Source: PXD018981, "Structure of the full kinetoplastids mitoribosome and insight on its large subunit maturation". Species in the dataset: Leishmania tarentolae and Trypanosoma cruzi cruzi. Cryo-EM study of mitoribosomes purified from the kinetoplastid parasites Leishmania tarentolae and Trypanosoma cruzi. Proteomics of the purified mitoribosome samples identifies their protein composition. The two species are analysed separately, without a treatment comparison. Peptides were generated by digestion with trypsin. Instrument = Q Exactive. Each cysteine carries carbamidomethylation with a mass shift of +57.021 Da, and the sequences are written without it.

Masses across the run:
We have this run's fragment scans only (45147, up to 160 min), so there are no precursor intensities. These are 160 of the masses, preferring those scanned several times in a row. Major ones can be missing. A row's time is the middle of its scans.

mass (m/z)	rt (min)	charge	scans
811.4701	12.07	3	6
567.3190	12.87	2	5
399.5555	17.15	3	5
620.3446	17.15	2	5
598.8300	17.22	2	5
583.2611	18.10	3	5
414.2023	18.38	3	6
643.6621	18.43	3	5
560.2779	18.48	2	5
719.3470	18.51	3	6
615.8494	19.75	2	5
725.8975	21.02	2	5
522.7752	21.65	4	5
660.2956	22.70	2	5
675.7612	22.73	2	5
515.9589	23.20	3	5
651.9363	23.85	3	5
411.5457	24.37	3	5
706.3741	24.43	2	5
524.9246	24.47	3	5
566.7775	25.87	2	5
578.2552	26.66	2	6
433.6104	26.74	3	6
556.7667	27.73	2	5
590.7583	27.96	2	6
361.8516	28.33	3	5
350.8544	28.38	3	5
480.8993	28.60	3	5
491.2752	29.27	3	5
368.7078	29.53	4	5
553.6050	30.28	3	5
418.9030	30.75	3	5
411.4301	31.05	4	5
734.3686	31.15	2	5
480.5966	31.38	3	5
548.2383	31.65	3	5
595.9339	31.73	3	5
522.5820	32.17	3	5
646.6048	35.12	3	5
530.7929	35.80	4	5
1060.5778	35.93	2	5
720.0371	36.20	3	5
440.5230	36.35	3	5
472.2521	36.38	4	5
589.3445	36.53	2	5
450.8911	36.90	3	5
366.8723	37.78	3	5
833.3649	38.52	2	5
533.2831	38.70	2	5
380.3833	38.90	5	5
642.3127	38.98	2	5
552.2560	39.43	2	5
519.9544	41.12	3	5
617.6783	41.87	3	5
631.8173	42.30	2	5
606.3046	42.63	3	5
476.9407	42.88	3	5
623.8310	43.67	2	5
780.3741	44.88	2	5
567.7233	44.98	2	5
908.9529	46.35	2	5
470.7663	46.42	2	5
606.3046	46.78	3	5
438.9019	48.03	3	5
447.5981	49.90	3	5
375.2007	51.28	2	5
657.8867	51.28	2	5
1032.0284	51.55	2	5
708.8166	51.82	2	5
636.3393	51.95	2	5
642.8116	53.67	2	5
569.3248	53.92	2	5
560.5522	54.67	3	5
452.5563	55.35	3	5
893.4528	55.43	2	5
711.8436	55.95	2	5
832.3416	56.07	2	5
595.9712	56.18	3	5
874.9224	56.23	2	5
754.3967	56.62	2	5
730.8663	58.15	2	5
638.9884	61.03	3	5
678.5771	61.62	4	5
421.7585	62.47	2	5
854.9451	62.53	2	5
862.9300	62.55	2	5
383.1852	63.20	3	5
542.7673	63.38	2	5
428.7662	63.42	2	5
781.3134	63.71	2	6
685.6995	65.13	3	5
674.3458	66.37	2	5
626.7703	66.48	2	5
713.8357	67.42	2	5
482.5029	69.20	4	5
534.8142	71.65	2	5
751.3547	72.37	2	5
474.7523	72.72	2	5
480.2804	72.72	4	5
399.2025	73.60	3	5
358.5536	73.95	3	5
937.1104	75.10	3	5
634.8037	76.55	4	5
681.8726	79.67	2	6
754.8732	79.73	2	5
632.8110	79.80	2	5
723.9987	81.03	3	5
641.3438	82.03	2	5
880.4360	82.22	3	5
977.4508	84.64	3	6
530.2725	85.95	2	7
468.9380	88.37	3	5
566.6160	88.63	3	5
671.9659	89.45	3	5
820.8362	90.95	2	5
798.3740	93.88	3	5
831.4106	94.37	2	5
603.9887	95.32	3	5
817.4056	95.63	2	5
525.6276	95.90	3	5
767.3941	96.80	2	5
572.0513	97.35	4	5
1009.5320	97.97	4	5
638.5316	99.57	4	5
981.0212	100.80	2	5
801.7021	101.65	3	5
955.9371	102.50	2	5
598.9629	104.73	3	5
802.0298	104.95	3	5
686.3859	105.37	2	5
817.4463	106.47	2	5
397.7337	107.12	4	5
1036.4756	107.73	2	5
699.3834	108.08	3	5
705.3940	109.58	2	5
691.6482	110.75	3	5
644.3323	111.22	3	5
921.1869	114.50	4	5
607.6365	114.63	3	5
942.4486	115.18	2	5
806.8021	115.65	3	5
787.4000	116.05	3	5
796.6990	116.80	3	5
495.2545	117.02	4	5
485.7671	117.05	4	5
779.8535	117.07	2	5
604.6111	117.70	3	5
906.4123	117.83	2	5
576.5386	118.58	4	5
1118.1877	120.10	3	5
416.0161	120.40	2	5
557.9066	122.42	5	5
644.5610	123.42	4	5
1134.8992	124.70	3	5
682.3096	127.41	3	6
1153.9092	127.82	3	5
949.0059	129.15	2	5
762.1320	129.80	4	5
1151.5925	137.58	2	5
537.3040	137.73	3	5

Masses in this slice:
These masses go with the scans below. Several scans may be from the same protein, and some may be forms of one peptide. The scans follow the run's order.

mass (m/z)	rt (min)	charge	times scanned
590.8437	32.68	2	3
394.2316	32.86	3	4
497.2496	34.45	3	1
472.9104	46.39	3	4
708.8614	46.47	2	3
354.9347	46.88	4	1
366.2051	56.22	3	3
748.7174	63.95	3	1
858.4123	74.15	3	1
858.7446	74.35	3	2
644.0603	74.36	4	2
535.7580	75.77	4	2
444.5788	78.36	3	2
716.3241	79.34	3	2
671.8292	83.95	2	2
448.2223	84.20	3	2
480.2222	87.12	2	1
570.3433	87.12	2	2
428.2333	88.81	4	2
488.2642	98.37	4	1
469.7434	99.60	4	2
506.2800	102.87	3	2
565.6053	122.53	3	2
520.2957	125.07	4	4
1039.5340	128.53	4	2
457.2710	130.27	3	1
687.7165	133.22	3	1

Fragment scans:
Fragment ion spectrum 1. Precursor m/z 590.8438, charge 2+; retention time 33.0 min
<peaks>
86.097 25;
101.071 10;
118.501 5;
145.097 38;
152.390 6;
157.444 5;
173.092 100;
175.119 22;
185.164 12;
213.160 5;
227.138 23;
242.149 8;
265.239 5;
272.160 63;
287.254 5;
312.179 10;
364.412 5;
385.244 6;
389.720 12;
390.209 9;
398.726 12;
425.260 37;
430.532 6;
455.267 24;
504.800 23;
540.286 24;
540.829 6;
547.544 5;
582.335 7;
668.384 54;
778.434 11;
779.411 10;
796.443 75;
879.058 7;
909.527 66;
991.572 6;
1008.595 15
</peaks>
Ranked matches:
- TAVIQKDLHR - 0.99
Source protein: Uncharacterized protein (C3747_22g93, A0A2V2XD18, Trypanosoma cruzi)
Assigned peaks:
- immonium L/I, 86.10
- immonium Q, 101.07
- a2, 145.10
- b2, 173.09
- y1, 175.12
- int. VI-CO, 185.16
- int. VI, 213.16
- int. IQ, 242.15
- b3, 272.16
- y2, 312.18
- b4, 385.24
- y6-H2O++, 389.72
- y6-NH3++, 390.21
- y6++, 398.73
- y3, 425.26
- y7++, 455.27
- y8++, 504.80
- y4, 540.29
- precursor-NH3++, 582.34
- y5, 668.38
- y6-H2O, 778.43
- y6-NH3, 779.41
- y6, 796.44
- y7, 909.53
- y8-NH3, 991.57
- y8, 1008.60

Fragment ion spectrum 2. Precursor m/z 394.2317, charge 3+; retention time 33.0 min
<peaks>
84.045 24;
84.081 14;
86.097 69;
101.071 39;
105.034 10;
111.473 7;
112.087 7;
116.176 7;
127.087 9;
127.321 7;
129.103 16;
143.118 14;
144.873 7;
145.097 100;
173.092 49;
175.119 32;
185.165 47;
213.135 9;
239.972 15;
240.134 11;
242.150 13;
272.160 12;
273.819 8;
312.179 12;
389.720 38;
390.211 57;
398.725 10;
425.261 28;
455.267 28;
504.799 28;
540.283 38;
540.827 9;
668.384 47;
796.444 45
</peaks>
Same neutral mass as scan 1, at another charge and at about the same time. The peaks in common include scan 1's y2, y3, y4, y5, y6, y6++, y7++ and y8++.
Ranked matches:
- TAVIQKDLHR - 0.99
Source protein: Uncharacterized protein (C3747_22g93, A0A2V2XD18, Trypanosoma cruzi)
Assigned peaks:
- immonium Q-NH3, 84.05
- immonium K-NH3, 84.08
- immonium L/I, 86.10
- immonium Q, 101.07
- immonium R-NH3, 112.09
- a2, 145.10
- b2, 173.09
- y1, 175.12
- y3++, 213.14
- int. IQ, 242.15
- b3, 272.16
- y2, 312.18
- y6-H2O++, 389.72
- y6-NH3++, 390.21
- y6++, 398.73
- y3, 425.26
- y7++, 455.27
- y8++, 504.80
- y4, 540.28
- y5, 668.38
- y6, 796.44

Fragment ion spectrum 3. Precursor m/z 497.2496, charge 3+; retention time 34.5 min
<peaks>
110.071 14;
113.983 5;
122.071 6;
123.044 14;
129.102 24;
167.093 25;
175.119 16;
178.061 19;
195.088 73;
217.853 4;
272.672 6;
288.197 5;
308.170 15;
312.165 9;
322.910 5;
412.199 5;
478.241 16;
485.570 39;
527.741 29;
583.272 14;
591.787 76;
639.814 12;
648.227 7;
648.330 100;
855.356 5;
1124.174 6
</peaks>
Ranked matches:
- GHLKAACEEYRR - 0.90
Source protein: Uncharacterized protein (LtaPh_1507700, A0A640KDV4, Leishmania tarentolae)
Assigned peaks:
- immonium H, 110.07
- a2, 167.09
- y1, 175.12
- b2, 195.09
- b3, 308.17
- y4++, 312.17
- y11+++, 478.24
- y8++, 527.74
- y9-NH3++, 583.27
- y9++, 591.79
- y10-NH3++, 639.81
- y10++, 648.33

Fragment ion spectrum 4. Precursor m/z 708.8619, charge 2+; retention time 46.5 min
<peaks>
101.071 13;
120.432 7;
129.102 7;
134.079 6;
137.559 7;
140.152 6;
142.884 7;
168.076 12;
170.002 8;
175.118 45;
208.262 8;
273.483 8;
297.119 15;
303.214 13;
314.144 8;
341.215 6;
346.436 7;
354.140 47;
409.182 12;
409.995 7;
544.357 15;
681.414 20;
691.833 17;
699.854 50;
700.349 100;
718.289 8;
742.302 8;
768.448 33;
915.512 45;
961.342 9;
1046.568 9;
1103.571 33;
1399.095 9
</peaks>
Ranked matches:
- QGQGMFSHQLKR - 0.99
Source protein: Uncharacterized protein (LtaPh_3307201, A0A640KRR6, Leishmania tarentolae)
Assigned peaks:
- a1, 101.07
- b2-H2O, 168.08
- y1, 175.12
- b3-NH3, 297.12
- y2, 303.21
- b3, 314.14
- b4-NH3, 354.14
- y4, 544.36
- y5, 681.41
- precursor-H2O++, 699.85
- precursor-NH3++, 700.35
- b7-H2O, 718.29
- y6, 768.45
- y7, 915.51
- y8, 1046.57
- y9, 1103.57

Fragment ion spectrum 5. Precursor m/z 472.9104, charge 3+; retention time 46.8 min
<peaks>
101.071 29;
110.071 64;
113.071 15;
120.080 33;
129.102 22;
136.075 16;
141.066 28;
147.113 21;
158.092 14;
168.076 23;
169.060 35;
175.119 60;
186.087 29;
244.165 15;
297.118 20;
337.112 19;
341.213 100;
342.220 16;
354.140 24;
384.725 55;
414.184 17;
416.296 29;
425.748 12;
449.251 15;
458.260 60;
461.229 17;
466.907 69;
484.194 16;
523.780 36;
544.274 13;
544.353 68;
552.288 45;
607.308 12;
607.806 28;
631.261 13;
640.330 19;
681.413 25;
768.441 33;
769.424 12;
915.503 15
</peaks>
The same neutral mass as scan 4, at another charge and at about the same time. Shared peaks include scan 4's y1, y4, y5, y6 and y7.
Ranked matches:
- QGQGMFSHQLKR - 0.99
Source protein: Uncharacterized protein (LtaPh_3307201, A0A640KRR6, Leishmania tarentolae)
Assigned peaks:
- a1, 101.07
- immonium H, 110.07
- immonium F, 120.08
- a2, 158.09
- b2-H2O, 168.08
- b2-NH3, 169.06
- y1, 175.12
- b2, 186.09
- b3-NH3, 297.12
- y5++, 341.21
- b4-NH3, 354.14
- y6++, 384.73
- y3, 416.30
- y7-H2O++, 449.25
- y7++, 458.26
- precursor-H2O+++, 466.91
- b5-H2O, 484.19
- y8++, 523.78
- y4, 544.35
- y9++, 552.29
- y10-H2O++, 607.31
- y10-NH3++, 607.81
- b6-H2O, 631.26
- y5, 681.41
- y6, 768.44
- y7, 915.50

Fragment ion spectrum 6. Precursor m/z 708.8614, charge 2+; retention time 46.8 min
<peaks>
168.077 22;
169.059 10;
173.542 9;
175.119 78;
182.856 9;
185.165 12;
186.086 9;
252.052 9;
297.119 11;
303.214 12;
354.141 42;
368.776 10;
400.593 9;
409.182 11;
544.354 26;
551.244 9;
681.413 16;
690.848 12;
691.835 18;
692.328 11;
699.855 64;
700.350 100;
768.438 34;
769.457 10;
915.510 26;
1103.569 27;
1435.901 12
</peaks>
The same precursor as scan 4 and at about the same time. Shared peaks include that scan's y1, y2, y4, y5, y6, y7 and y9.
Ranked matches:
- QGQGMFSHQLKR - 0.99
Source protein: Uncharacterized protein (LtaPh_3307201, A0A640KRR6, Leishmania tarentolae)
Assigned peaks:
- b2-H2O, 168.08
- b2-NH3, 169.06
- y1, 175.12
- b2, 186.09
- b3-NH3, 297.12
- y2, 303.21
- b4-NH3, 354.14
- y4, 544.35
- y5, 681.41
- precursor-H2O++, 699.86
- precursor-NH3++, 700.35
- y6, 768.44
- y7, 915.51
- y9, 1103.57

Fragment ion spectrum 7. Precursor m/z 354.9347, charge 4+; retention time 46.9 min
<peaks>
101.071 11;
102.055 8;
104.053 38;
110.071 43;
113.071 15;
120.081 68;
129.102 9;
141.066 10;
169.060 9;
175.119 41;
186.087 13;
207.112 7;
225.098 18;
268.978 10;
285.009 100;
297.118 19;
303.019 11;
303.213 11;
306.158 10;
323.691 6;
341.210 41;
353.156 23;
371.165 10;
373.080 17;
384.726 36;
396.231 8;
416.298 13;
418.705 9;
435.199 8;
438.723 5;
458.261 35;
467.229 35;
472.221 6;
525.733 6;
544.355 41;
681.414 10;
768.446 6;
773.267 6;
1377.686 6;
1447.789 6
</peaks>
The same neutral mass as scan 5, at another charge and at about the same time. The peaks in common include scan 5's y1, y3, y4, y5, y5++, y6, y6++ and y7++.
Ranked matches:
- QGQGMFSHQLKR - 0.99
Source protein: Uncharacterized protein (LtaPh_3307201, A0A640KRR6, Leishmania tarentolae)
Assigned peaks:
- a1, 101.07
- immonium M, 104.05
- immonium H, 110.07
- immonium F, 120.08
- b2-NH3, 169.06
- y1, 175.12
- b2, 186.09
- int. SH, 225.10
- b3-NH3, 297.12
- y2, 303.21
- y5++, 341.21
- b4-H2O, 353.16
- b4, 371.17
- y6++, 384.73
- y3, 416.30
- y7++, 458.26
- y4, 544.36
- y5, 681.41
- y6, 768.45

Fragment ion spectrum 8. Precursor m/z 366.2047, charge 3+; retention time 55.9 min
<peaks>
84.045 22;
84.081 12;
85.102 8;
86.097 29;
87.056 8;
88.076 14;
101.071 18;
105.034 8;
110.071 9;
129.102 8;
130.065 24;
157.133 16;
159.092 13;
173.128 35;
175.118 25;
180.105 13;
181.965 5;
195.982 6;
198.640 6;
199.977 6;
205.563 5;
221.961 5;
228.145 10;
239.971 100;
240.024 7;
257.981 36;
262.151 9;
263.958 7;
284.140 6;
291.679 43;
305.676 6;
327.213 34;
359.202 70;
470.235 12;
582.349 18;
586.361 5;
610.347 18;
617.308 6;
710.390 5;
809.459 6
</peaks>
Ranked matches:
- ARVPWQPSR - 0.99
Source protein: Uncharacterized protein (LtaPh_1507700, A0A640KDV4, Leishmania tarentolae)
Assigned peaks:
- immonium Q-NH3, 84.05
- immonium Q, 101.07
- immonium W, 159.09
- y1, 175.12
- y3++, 180.11
- b2, 228.15
- y2, 262.15
- b5++, 305.68
- b3, 327.21
- y3, 359.20
- y4-NH3, 470.24
- a5, 582.35
- b5, 610.35

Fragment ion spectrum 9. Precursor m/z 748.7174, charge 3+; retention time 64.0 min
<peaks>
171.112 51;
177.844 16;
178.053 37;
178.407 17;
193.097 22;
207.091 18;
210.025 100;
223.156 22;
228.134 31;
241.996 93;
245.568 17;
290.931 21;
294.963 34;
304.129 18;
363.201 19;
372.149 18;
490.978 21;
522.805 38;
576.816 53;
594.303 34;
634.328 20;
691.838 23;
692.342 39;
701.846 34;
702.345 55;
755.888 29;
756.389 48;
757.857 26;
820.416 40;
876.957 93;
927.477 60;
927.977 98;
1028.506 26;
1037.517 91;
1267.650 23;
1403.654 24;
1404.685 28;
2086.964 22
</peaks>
Ranked matches:
- AVGYTLEKDDGVQQSGAPRPR - 0.90
Source protein: a variant or close relative of Retrotransposon hot spot (RHS) protein (ECC02_012120, A0A7J6XLR7, Trypanosoma cruzi)
Assigned peaks:
- b2, 171.11
- b3, 228.13
- y11++, 576.82
- y12++, 634.33
- y13++, 691.84
- y14++, 755.89
- y14++ isotope, 756.39
- y15++, 820.42
- y16++, 876.96
- y17++, 927.48
- y17++ isotope, 927.98
- y19-H2O++, 1028.51
- y19++, 1037.52
- y12, 1267.65

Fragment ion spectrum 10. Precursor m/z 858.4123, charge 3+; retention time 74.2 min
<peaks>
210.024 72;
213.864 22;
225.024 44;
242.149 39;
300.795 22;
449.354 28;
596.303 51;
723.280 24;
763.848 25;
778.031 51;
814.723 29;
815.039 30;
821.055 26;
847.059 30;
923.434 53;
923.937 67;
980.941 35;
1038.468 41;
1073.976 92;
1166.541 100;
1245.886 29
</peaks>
Ranked matches:
- IQGKADDGYVGYDSVPYHRYNR - 0.90
Source protein: Uncharacterized protein (C3747_22g93, A0A2V2XD18, Trypanosoma cruzi)
Assigned peaks:
- b2, 242.15
- y9++, 596.30
- y12++, 763.85
- y20+++, 778.03
- y15++, 923.43
- y15++ isotope, 923.94
- y16++, 980.94
- y17++, 1038.47
- y18++, 1073.98
- y20++, 1166.54

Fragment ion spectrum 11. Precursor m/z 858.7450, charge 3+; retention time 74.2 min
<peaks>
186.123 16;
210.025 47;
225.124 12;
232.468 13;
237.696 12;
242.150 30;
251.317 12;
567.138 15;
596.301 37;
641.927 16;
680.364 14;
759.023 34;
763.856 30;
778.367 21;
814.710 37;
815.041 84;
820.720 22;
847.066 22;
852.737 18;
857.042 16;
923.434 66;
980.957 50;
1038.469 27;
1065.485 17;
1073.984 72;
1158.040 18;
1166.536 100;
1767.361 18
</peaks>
Ranked matches:
- IQGKADDGYVGYDSVPYHRYNR via the M+1 peak - 0.90
Source protein: Uncharacterized protein (C3747_22g93, A0A2V2XD18, Trypanosoma cruzi)
Assigned peaks:
- int. GK, 186.12
- b2-NH3, 225.12
- b2, 242.15
- y9++, 596.30
- y19+++, 759.02
- y12++, 763.86
- y21+++, 820.72
- precursor-NH3+++, 852.74
- y15++, 923.43
- y16++, 980.96
- y17++, 1038.47
- y18-NH3++, 1065.49
- y18++, 1073.98
- y20-NH3++, 1158.04
- y20++, 1166.54

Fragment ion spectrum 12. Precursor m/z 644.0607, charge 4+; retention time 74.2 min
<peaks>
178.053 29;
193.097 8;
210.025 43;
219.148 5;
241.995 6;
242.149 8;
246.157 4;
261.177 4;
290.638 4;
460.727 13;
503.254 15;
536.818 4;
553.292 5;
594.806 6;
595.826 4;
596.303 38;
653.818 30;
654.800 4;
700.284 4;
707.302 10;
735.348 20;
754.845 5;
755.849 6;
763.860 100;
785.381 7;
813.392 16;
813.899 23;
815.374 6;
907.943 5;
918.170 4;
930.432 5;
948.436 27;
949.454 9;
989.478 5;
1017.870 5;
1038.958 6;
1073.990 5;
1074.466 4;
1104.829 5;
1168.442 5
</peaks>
The same neutral mass as scan 10, at another charge and at about the same time. The peaks in common include scan 10's b2, y9++, y12++ and y18++.
Ranked matches:
- IQGKADDGYVGYDSVPYHRYNR - 0.90
Source protein: Uncharacterized protein (C3747_22g93, A0A2V2XD18, Trypanosoma cruzi)
Assigned peaks:
- b2, 242.15
- y7++, 503.25
- y9++, 596.30
- y10++, 653.82
- y11++, 735.35
- y12-H2O++, 754.85
- y12++, 763.86
- b8, 785.38
- y13++, 813.39
- y13++ isotope, 813.90
- b9-H2O, 930.43
- b9, 948.44
- y18++, 1073.99

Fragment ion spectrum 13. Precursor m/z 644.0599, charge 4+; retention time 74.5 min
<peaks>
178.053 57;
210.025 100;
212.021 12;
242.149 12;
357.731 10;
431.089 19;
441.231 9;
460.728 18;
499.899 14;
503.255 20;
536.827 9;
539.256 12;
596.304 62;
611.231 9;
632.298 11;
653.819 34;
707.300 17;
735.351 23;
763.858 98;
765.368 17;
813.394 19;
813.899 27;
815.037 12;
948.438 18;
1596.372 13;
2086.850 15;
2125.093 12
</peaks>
The same precursor as scan 12 and at about the same time. Shared peaks include that scan's b2, b9, y7++, y9++, y10++, y11++, y12++ and y13++.
Ranked matches:
- IQGKADDGYVGYDSVPYHRYNR - 0.90
Source protein: Uncharacterized protein (C3747_22g93, A0A2V2XD18, Trypanosoma cruzi)
Assigned peaks:
- b2, 242.15
- y7++, 503.26
- y9++, 596.30
- y10++, 653.82
- y11++, 735.35
- y12++, 763.86
- y13++, 813.39
- y13++ isotope, 813.90
- b9, 948.44

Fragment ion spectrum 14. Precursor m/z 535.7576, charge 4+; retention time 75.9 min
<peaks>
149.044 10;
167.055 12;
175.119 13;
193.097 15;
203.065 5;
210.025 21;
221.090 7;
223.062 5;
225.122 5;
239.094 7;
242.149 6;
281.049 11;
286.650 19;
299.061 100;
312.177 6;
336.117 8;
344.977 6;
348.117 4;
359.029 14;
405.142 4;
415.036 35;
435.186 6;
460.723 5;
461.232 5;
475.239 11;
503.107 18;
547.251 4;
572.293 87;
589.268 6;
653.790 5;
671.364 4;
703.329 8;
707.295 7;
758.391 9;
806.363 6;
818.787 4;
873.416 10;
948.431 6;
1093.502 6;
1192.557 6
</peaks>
Compared with scan 13, this peptide measures about 433.21 Da lighter. Recurring here: that scan's b2 and b9. Shifted by that mass, divided by the ion's charge: scan 13's y7++ to 286.65 (y4++ here), y12++ to 547.25 (y9++ here).
Ranked matches:
- IQGKADDGYVGYDSVPYHR - 0.99
Source protein: Uncharacterized protein (C3747_22g93, A0A2V2XD18, Trypanosoma cruzi)
Assigned peaks:
- y1, 175.12
- b2-NH3, 225.12
- b2, 242.15
- y4++, 286.65
- y2, 312.18
- int. DGY, 336.12
- int. DGYV, 435.19
- y3, 475.24
- y9++, 547.25
- y4, 572.29
- y5, 671.36
- y6, 758.39
- y7, 873.42
- b9, 948.43
- y9, 1093.50

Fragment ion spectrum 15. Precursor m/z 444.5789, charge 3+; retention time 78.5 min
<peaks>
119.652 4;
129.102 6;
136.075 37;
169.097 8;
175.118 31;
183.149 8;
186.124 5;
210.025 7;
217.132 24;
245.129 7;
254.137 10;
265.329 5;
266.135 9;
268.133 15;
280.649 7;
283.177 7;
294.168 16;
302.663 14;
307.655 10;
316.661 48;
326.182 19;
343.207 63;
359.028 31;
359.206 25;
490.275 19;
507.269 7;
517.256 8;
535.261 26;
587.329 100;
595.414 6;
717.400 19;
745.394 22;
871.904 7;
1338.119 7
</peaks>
Ranked matches:
- YNRTPLPFPAR - 0.99
Source protein: Uncharacterized protein (C3747_22g93, A0A2V2XD18, Trypanosoma cruzi)
Assigned peaks:
- immonium Y, 136.08
- int. PA, 169.10
- y1, 175.12
- int. PF-CO, 217.13
- int. PF, 245.13
- b4++, 268.13
- y5++, 294.17
- b5-H2O++, 307.66
- b5++, 316.66
- y3-NH3, 326.18
- y3, 343.21
- y4, 490.28
- b4-H2O, 517.26
- b4, 535.26
- y5, 587.33
- a6, 717.40
- b6, 745.39

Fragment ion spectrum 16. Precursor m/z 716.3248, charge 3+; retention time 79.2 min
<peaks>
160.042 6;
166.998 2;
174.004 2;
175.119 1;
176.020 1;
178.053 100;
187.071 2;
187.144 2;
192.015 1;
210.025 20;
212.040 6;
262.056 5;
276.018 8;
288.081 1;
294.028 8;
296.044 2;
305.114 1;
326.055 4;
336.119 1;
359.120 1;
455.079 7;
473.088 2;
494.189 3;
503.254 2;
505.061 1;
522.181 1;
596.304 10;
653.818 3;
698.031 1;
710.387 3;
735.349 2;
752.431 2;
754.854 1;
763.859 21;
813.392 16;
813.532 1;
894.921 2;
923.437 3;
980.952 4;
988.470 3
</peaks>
Relative to scan 13, this peptide measures about 426.26 Da lighter. Shared peaks include scan 13's y7++, y9++, y10++, y11++, y12++ and y13++. Shifted by that mass: scan 13's b9 to 522.18 (b5 here).
Ranked matches:
- ADDGYVGYDSVPYHRYNR - 0.99
Source protein: Uncharacterized protein (C3747_22g93, A0A2V2XD18, Trypanosoma cruzi)
Assigned peaks:
- y1, 175.12
- b2, 187.07
- int. DDG, 288.08
- int. DGY, 336.12
- b4, 359.12
- a5, 494.19
- y7++, 503.25
- b5, 522.18
- y9++, 596.30
- y10++, 653.82
- y11++, 735.35
- y12-H2O++, 754.85
- y12++, 763.86
- y13++, 813.39
- y14++, 894.92
- y15++, 923.44
- y16++, 980.95
- y7-NH3, 988.47

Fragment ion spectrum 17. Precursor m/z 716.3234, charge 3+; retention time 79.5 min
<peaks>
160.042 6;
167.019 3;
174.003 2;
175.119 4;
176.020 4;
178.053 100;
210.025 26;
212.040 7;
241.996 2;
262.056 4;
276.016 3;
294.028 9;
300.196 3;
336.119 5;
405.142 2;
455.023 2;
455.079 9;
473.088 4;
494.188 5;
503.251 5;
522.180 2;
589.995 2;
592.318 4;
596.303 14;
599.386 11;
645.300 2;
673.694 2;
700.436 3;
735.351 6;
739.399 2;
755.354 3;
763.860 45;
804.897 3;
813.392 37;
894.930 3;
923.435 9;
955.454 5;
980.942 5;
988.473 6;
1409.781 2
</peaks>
The same precursor as scan 16 and at about the same time. The peaks in common include scan 16's y7++, y9++, y11++, y12++, y13++, y14++, y15++ and y16++.
Ranked matches:
- ADDGYVGYDSVPYHRYNR - 0.99
Source protein: Uncharacterized protein (C3747_22g93, A0A2V2XD18, Trypanosoma cruzi)
Assigned peaks:
- y1, 175.12
- int. DGY, 336.12
- a5, 494.19
- y7++, 503.25
- b5, 522.18
- y9++, 596.30
- y10-NH3++, 645.30
- y11++, 735.35
- y12-NH3++, 755.35
- y12++, 763.86
- y13++, 813.39
- y14++, 894.93
- y15++, 923.44
- y16++, 980.94
- y7-NH3, 988.47

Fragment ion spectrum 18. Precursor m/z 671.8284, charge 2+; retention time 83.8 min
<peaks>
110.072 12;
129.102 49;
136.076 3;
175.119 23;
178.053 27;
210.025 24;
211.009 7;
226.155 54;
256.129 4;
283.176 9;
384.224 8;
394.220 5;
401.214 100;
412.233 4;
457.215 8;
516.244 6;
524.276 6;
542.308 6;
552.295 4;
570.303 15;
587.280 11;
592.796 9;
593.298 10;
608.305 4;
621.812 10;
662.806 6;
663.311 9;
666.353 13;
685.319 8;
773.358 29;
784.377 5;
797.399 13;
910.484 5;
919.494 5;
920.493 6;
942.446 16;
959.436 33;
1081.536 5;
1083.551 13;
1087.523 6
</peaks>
Ranked matches:
- TGPKWWADPER - 0.99
Source protein: Uncharacterized protein (C3747_22g93, A0A2V2XD18, Trypanosoma cruzi)
Assigned peaks:
- y1, 175.12
- int. PK, 226.16
- b3, 256.13
- int. GPK, 283.18
- b4, 384.22
- y3, 401.21
- int. PKW, 412.23
- y4, 516.24
- a5, 542.31
- b5-H2O, 552.30
- b5, 570.30
- y5, 587.28
- y9++, 592.80
- y9++ isotope, 593.30
- precursor-NH3++, 663.31
- y6, 773.36
- int. PKWWAD, 784.38
- b8, 942.45
- y7, 959.44
- y8, 1087.52

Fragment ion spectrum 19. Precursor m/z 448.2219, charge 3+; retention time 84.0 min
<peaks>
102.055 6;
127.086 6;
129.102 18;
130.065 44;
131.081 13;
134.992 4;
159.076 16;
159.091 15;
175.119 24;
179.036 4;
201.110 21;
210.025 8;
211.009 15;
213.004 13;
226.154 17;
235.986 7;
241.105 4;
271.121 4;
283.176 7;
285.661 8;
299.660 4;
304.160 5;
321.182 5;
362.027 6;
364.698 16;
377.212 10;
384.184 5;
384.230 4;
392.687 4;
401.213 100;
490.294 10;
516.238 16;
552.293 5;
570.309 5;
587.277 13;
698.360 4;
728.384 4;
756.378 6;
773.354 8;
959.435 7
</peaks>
The same neutral mass as scan 18, at another charge and at about the same time. The peaks in common include that scan's b5, y1, y3, y4, y5, y6 and y7.
Ranked matches:
- TGPKWWADPER - 0.99
Source protein: Uncharacterized protein (C3747_22g93, A0A2V2XD18, Trypanosoma cruzi)
Assigned peaks:
- immonium E, 102.06
- a2, 131.08
- b2, 159.08
- immonium W, 159.09
- y1, 175.12
- y3++, 201.11
- int. PK, 226.15
- int. GPK, 283.18
- y2, 304.16
- y3-NH3, 384.18
- y3, 401.21
- y4, 516.24
- b5-H2O, 552.29
- b5, 570.31
- y5, 587.28
- a6, 728.38
- b6, 756.38
- y6, 773.35
- y7, 959.44

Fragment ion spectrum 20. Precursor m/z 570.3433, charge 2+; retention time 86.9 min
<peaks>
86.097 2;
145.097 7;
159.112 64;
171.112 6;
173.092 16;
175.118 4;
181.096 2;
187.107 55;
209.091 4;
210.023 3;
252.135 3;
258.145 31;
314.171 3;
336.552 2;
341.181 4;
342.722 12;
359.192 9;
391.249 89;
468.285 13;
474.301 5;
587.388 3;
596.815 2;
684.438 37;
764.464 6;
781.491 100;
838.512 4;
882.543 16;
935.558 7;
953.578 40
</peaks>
Ranked matches:
- SVATPPISVIR - 0.99
Source protein: Uncharacterized protein (C3747_22g93, A0A2V2XD18, Trypanosoma cruzi)
Assigned peaks:
- immonium L/I, 86.10
- int. AT-CO, 145.10
- a2, 159.11
- int. VA, 171.11
- int. AT, 173.09
- y1, 175.12
- b2, 187.11
- b3, 258.15
- b4-H2O, 341.18
- y6++, 342.72
- b4, 359.19
- y7++, 391.25
- y9-H2O++, 468.29
- y4, 474.30
- y5, 587.39
- y6, 684.44
- y7-NH3, 764.46
- y7, 781.49
- y8, 882.54
- y9-H2O, 935.56
- y9, 953.58

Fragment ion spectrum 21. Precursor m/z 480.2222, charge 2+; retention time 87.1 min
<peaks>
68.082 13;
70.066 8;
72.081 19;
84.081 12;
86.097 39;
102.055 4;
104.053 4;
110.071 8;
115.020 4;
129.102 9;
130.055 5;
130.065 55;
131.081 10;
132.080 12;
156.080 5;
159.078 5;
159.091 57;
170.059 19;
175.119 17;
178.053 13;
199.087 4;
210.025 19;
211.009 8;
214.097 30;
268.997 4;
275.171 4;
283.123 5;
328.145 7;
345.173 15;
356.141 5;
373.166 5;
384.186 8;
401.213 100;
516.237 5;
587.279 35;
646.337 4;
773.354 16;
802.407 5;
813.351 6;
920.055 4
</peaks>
Compared with scan 18, the neutral mass is about 383.21 Da lighter. Shared peaks include scan 18's y1, y3, y4, y5 and y6.
Ranked matches:
- WWADPER - 0.99
Source protein: Uncharacterized protein (C3747_22g93, A0A2V2XD18, Trypanosoma cruzi)
Assigned peaks:
- immonium P, 70.07
- immonium E, 102.06
- immonium W, 159.09
- y1, 175.12
- a2, 345.17
- b2, 373.17
- y3-NH3, 384.19
- y3, 401.21
- y4, 516.24
- y5, 587.28
- y6, 773.35

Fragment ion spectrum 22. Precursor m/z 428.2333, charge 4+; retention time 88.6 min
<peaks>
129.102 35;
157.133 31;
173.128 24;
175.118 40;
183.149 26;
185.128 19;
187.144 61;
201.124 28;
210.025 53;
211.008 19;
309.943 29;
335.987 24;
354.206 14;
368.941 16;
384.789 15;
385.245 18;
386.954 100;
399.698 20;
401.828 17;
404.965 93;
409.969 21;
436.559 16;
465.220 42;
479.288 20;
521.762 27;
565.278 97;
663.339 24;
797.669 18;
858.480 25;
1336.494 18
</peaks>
Ranked matches:
- ALVTPVSLMSARN(deam)GHR - 0.80
Source protein: Uncharacterized protein (LtaPh_1507700, A0A640KDV4, Leishmania tarentolae), if the peptide is right
Assigned peaks:
- a2, 157.13
- y1, 175.12
- b2, 185.13
- b4, 385.25
- y7++, 399.70
- y8++, 465.22
- y9++, 521.76
- y10++, 565.28
- y12++, 663.34

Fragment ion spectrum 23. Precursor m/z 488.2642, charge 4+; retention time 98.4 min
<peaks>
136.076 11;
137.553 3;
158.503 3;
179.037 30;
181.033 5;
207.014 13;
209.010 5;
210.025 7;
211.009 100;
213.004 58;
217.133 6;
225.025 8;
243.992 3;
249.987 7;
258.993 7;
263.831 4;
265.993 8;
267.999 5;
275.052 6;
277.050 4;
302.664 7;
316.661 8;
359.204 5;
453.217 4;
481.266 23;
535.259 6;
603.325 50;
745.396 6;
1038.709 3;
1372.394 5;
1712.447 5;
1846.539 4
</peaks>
Against scan 15, this peptide measures about 618.31 Da heavier. Recurring here: that scan's b4, b5++ and b6. Moved by the same mass, divided by the ion's charge: scan 15's y5++ to 603.33 (y10++ here).
Ranked matches:
- YNRTPLPFPAREIYGR - 0.90
Source protein: Uncharacterized protein (C3747_22g93, A0A2V2XD18, Trypanosoma cruzi)
Assigned peaks:
- immonium Y, 136.08
- b5++, 316.66
- y8++, 481.27
- b4, 535.26
- y10++, 603.33
- b6, 745.40

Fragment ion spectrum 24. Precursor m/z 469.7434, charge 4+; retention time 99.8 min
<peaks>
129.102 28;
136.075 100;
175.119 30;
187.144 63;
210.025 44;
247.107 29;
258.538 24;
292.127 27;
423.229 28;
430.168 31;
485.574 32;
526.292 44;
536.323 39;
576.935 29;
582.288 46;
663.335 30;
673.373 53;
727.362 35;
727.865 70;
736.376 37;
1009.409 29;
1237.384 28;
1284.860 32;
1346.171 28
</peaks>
Ranked matches:
- IQYQEYHLQHLFTR - 0.90
Source protein: Uncharacterized protein (C3747_22g93, A0A2V2XD18, Trypanosoma cruzi)
Assigned peaks:
- immonium Y, 136.08
- y1, 175.12
- int. QY, 292.13
- y3, 423.23
- int. EYH, 430.17
- y8++, 526.29
- y4, 536.32
- y10-H2O++, 663.34
- y5, 673.37
- b11++, 727.36
- y11-NH3++, 727.87
- y11++, 736.38

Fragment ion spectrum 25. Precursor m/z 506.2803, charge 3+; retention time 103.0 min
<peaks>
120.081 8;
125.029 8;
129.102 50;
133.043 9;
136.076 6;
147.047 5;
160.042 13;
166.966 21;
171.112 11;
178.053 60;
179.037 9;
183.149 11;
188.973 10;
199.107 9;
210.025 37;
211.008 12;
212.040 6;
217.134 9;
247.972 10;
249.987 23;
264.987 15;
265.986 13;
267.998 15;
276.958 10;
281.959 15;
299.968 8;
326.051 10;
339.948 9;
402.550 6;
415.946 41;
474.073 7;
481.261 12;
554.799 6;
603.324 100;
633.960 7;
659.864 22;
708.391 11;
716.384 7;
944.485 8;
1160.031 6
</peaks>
Ranked matches:
- TPLPFPAREIYGR - 0.90
Source protein: Uncharacterized protein (C3747_22g93, A0A2V2XD18, Trypanosoma cruzi)
Assigned peaks:
- immonium F, 120.08
- immonium Y, 136.08
- a2, 171.11
- b2, 199.11
- y10+++, 402.55
- y8++, 481.26
- y9++, 554.80
- y10++, 603.32
- y11++, 659.86
- y12++, 708.39
- y8-NH3, 944.49

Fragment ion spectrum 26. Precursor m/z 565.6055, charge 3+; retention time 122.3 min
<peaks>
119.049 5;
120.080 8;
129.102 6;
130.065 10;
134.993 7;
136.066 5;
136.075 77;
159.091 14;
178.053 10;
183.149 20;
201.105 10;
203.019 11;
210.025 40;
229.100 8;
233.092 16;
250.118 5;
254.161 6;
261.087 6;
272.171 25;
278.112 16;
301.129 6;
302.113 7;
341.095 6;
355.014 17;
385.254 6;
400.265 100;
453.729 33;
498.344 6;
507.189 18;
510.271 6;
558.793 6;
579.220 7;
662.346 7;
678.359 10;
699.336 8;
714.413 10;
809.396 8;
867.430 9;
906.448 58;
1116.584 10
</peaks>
Ranked matches:
- YNWDPLPMYDPRK - 0.99
Source protein: Uncharacterized protein (LtaPh_3307201, A0A640KRR6, Leishmania tarentolae)
Assigned peaks:
- y1-H2O, 129.10
- immonium Y, 136.08
- immonium W, 159.09
- int. PM-CO, 201.11
- int. PM, 229.10
- a2, 250.12
- int. PR, 254.16
- b2-NH3, 261.09
- b2, 278.11
- int. NW, 301.13
- int. WD, 302.11
- y3, 400.27
- y7++, 453.73
- int. PMYD, 507.19
- y8++, 510.27
- y9++, 558.79
- b4, 579.22
- y5, 678.36
- y6, 809.40
- y7, 906.45
- y9, 1116.58

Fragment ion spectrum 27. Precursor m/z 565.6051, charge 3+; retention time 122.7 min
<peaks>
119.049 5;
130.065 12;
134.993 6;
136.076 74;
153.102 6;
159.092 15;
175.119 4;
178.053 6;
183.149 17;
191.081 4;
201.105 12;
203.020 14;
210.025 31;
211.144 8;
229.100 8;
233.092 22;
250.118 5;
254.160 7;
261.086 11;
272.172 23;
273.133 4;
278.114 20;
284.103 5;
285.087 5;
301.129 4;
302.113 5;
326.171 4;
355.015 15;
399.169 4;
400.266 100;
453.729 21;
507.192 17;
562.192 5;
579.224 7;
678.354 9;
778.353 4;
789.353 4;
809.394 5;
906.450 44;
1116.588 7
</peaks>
The same precursor as scan 26 and at about the same time. The peaks in common include that scan's b2, b4, y3, y5, y6, y7, y7++ and y9.
Ranked matches:
- YNWDPLPMYDPRK - 0.99
Source protein: Uncharacterized protein (LtaPh_3307201, A0A640KRR6, Leishmania tarentolae)
Assigned peaks:
- immonium Y, 136.08
- immonium W, 159.09
- int. PL-CO, 183.15
- int. PM-CO, 201.11
- int. PL, 211.14
- int. PM, 229.10
- a2, 250.12
- int. PR, 254.16
- b2-NH3, 261.09
- int. NW-CO, 273.13
- b2, 278.11
- int. NW, 301.13
- int. WD, 302.11
- int. DPL, 326.17
- int. WDP, 399.17
- y3, 400.27
- y7++, 453.73
- int. PMYD, 507.19
- b4-NH3, 562.19
- b4, 579.22
- y5, 678.35
- b6, 789.35
- y6, 809.39
- y7, 906.45
- y9, 1116.59

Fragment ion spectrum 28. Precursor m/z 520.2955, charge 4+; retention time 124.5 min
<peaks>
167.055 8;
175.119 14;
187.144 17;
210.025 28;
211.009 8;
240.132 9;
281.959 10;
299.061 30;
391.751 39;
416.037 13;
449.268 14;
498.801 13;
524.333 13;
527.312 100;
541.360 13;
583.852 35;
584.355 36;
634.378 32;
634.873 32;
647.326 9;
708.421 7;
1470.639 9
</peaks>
Ranked matches:
- QKLMYFTLGVDQLPLRR - 0.99
Source protein: Uncharacterized protein (C3747_22g93, A0A2V2XD18, Trypanosoma cruzi)
Assigned peaks:
- y1, 175.12
- b2-NH3, 240.13
- y6++, 391.75
- y7++, 449.27
- y8++, 498.80
- y4-NH3, 524.33
- y9++, 527.31
- y4, 541.36
- y10++, 583.85
- y10++ isotope, 584.36
- y11++, 634.38
- b5-NH3, 647.33

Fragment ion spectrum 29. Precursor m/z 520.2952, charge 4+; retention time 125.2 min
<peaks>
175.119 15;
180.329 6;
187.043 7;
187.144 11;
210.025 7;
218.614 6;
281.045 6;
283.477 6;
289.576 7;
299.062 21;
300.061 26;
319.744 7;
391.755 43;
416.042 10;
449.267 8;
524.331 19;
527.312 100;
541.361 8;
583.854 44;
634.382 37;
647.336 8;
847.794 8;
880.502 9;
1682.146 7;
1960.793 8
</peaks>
Same precursor as scan 28. Shared peaks include scan 28's y1, y4, y6++, y7++, y9++, y10++ and y11++.
Ranked matches:
- QKLMYFTLGVDQLPLRR - 0.90
Source protein: Uncharacterized protein (C3747_22g93, A0A2V2XD18, Trypanosoma cruzi)
Assigned peaks:
- y1, 175.12
- y6++, 391.76
- y7++, 449.27
- y4-NH3, 524.33
- y9++, 527.31
- y4, 541.36
- y10++, 583.85
- y11++, 634.38
- y7-NH3, 880.50

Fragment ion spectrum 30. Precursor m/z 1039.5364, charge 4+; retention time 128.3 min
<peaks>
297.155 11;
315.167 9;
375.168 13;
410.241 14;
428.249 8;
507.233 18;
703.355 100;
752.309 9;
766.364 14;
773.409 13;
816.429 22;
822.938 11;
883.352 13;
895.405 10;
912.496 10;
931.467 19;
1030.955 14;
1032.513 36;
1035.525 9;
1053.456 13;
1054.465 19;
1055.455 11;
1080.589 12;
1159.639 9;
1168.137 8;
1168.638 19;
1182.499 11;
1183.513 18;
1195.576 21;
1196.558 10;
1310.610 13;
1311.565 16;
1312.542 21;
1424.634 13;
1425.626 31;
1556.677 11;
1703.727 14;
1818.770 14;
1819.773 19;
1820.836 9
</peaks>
Ranked matches: unassigned
Some peaks fit a peptide that may have been co-isolated: VQSIPKQMPAPDVATVAATSKLTPAVNENYTDIPVSNMR, charge 4, m/z 1039.29; its peaks: b3 315.17, b4 428.25, y4 507.23, y6 703.36, b8 912.50, y8 931.47, y9 1032.51, b10 1080.59, y10 1195.58

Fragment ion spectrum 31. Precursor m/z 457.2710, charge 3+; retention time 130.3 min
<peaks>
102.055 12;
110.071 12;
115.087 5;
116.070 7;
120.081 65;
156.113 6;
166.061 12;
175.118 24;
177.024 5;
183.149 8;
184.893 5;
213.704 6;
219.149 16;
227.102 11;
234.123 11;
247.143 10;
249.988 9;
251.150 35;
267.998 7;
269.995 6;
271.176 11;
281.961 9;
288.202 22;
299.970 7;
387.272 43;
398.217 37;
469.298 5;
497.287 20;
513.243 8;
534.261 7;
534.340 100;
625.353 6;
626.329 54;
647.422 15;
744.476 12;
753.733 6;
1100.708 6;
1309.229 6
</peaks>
Ranked matches:
- IHFVEPLFVLR - 0.99
Source protein: 4-oxalocrotonate decarboxylase (C3747_41g54, A0A2V2WYM5, Trypanosoma cruzi)
Assigned peaks:
- immonium E, 102.06
- immonium H, 110.07
- immonium F, 120.08
- y1, 175.12
- int. FV-CO, 219.15
- int. EP, 227.10
- int. FV, 247.14
- b2, 251.15
- y2-NH3, 271.18
- y2, 288.20
- y3, 387.27
- b3, 398.22
- b4, 497.29
- int. HFVE, 513.24
- y4, 534.34
- b5, 626.33
- y5, 647.42
- y6, 744.48

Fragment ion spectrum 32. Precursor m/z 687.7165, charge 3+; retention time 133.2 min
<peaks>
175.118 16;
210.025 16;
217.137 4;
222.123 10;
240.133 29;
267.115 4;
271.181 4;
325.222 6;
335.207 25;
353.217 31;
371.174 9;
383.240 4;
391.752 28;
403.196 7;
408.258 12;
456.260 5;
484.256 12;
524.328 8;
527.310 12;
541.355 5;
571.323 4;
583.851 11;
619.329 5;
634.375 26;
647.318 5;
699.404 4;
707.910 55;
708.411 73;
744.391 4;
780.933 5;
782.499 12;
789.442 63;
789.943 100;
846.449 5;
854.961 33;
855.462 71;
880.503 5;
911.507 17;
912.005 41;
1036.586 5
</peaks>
Relative to scan 29, this peptide measures about 17.02 Da lighter. Recurring here: scan 29's y1, y4, y6++, y9++, y10++ and y11++.
Ranked matches:
- (pyro)-QKLMYFTLGVDQLPLRR - 0.99
Source protein: Uncharacterized protein (C3747_22g93, A0A2V2XD18, Trypanosoma cruzi)
Assigned peaks:
- y1, 175.12
- b2-H2O, 222.12
- b2, 240.13
- y4++, 271.18
- a3, 325.22
- b3-H2O, 335.21
- b3, 353.22
- y6-NH3++, 383.24
- y6++, 391.75
- a4, 456.26
- b4, 484.26
- y4-NH3, 524.33
- y9++, 527.31
- y4, 541.36
- y10++, 583.85
- a5, 619.33
- y11++, 634.38
- b5, 647.32
- y12++, 707.91
- y12++ isotope, 708.41
- y13-NH3++, 780.93
- y6, 782.50
- y13++, 789.44
- y13++ isotope, 789.94
- y14-NH3++, 846.45
- y14++, 854.96
- y7-NH3, 880.50
- y15++, 911.51
- y9-NH3, 1036.59

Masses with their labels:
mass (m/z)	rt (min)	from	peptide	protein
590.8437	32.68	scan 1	TAVIQKDLHR	Uncharacterized protein (A0A2V2XD18)
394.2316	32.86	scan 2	TAVIQKDLHR	Uncharacterized protein (A0A2V2XD18)
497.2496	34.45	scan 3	GHLKAACEEYRR	Uncharacterized protein (A0A640KDV4)
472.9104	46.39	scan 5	QGQGMFSHQLKR	Uncharacterized protein (A0A640KRR6)
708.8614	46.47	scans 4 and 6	QGQGMFSHQLKR	Uncharacterized protein (A0A640KRR6)
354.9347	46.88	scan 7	QGQGMFSHQLKR	Uncharacterized protein (A0A640KRR6)
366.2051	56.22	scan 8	ARVPWQPSR	Uncharacterized protein (A0A640KDV4)
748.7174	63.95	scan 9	AVGYTLEKDDGVQQSGAPRPR	a variant or close relative of Retrotransposon hot spot (RHS) protein (A0A7J6XLR7)
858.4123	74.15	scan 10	IQGKADDGYVGYDSVPYHRYNR	Uncharacterized protein (A0A2V2XD18)
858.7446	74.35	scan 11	IQGKADDGYVGYDSVPYHRYNR via the M+1 peak	Uncharacterized protein (A0A2V2XD18)
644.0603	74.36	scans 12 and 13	IQGKADDGYVGYDSVPYHRYNR	Uncharacterized protein (A0A2V2XD18)
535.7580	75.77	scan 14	IQGKADDGYVGYDSVPYHR	Uncharacterized protein (A0A2V2XD18)
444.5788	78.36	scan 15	YNRTPLPFPAR	Uncharacterized protein (A0A2V2XD18)
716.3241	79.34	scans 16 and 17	ADDGYVGYDSVPYHRYNR	Uncharacterized protein (A0A2V2XD18)
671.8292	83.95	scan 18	TGPKWWADPER	Uncharacterized protein (A0A2V2XD18)
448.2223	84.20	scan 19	TGPKWWADPER	Uncharacterized protein (A0A2V2XD18)
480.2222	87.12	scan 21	WWADPER	Uncharacterized protein (A0A2V2XD18)
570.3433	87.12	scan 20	SVATPPISVIR	Uncharacterized protein (A0A2V2XD18)
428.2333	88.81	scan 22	ALVTPVSLMSARN(deam)GHR (uncertain)	Uncharacterized protein (A0A640KDV4), if the peptide is right
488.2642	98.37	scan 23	YNRTPLPFPAREIYGR	Uncharacterized protein (A0A2V2XD18)
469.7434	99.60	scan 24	IQYQEYHLQHLFTR	Uncharacterized protein (A0A2V2XD18)
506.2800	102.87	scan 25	TPLPFPAREIYGR	Uncharacterized protein (A0A2V2XD18)
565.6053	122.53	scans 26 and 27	YNWDPLPMYDPRK	Uncharacterized protein (A0A640KRR6)
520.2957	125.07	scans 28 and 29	QKLMYFTLGVDQLPLRR	Uncharacterized protein (A0A2V2XD18)
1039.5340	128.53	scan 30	unlabelled	-
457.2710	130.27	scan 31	IHFVEPLFVLR	4-oxalocrotonate decarboxylase (A0A2V2WYM5)
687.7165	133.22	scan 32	(pyro)-QKLMYFTLGVDQLPLRR	Uncharacterized protein (A0A2V2XD18)

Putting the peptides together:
- Scans 1, 2, 10, 11, 12, 13, 14, 15, 16, 17, 18, 19, 20, 21, 23, 24, 25, 28, 29 and 32: 12 peptides of Uncharacterized protein (C3747_22g93, A0A2V2XD18, Trypanosoma cruzi). These scans cover residues 16-37, 41-67, 98-111 and 127-161 of its 163 residues.
- Scans 3 and 8: 2 peptides of Uncharacterized protein (LtaPh_1507700, A0A640KDV4, Leishmania tarentolae). These scans cover residues 28-36 and 212-223 of its 655 residues. Scan 22 may belong here too.
- Scans 4, 5, 6, 7, 26 and 27: 2 peptides of Uncharacterized protein (LtaPh_3307201, A0A640KRR6, Leishmania tarentolae). These scans cover residues 17-28 and 38-50 of its 152 residues.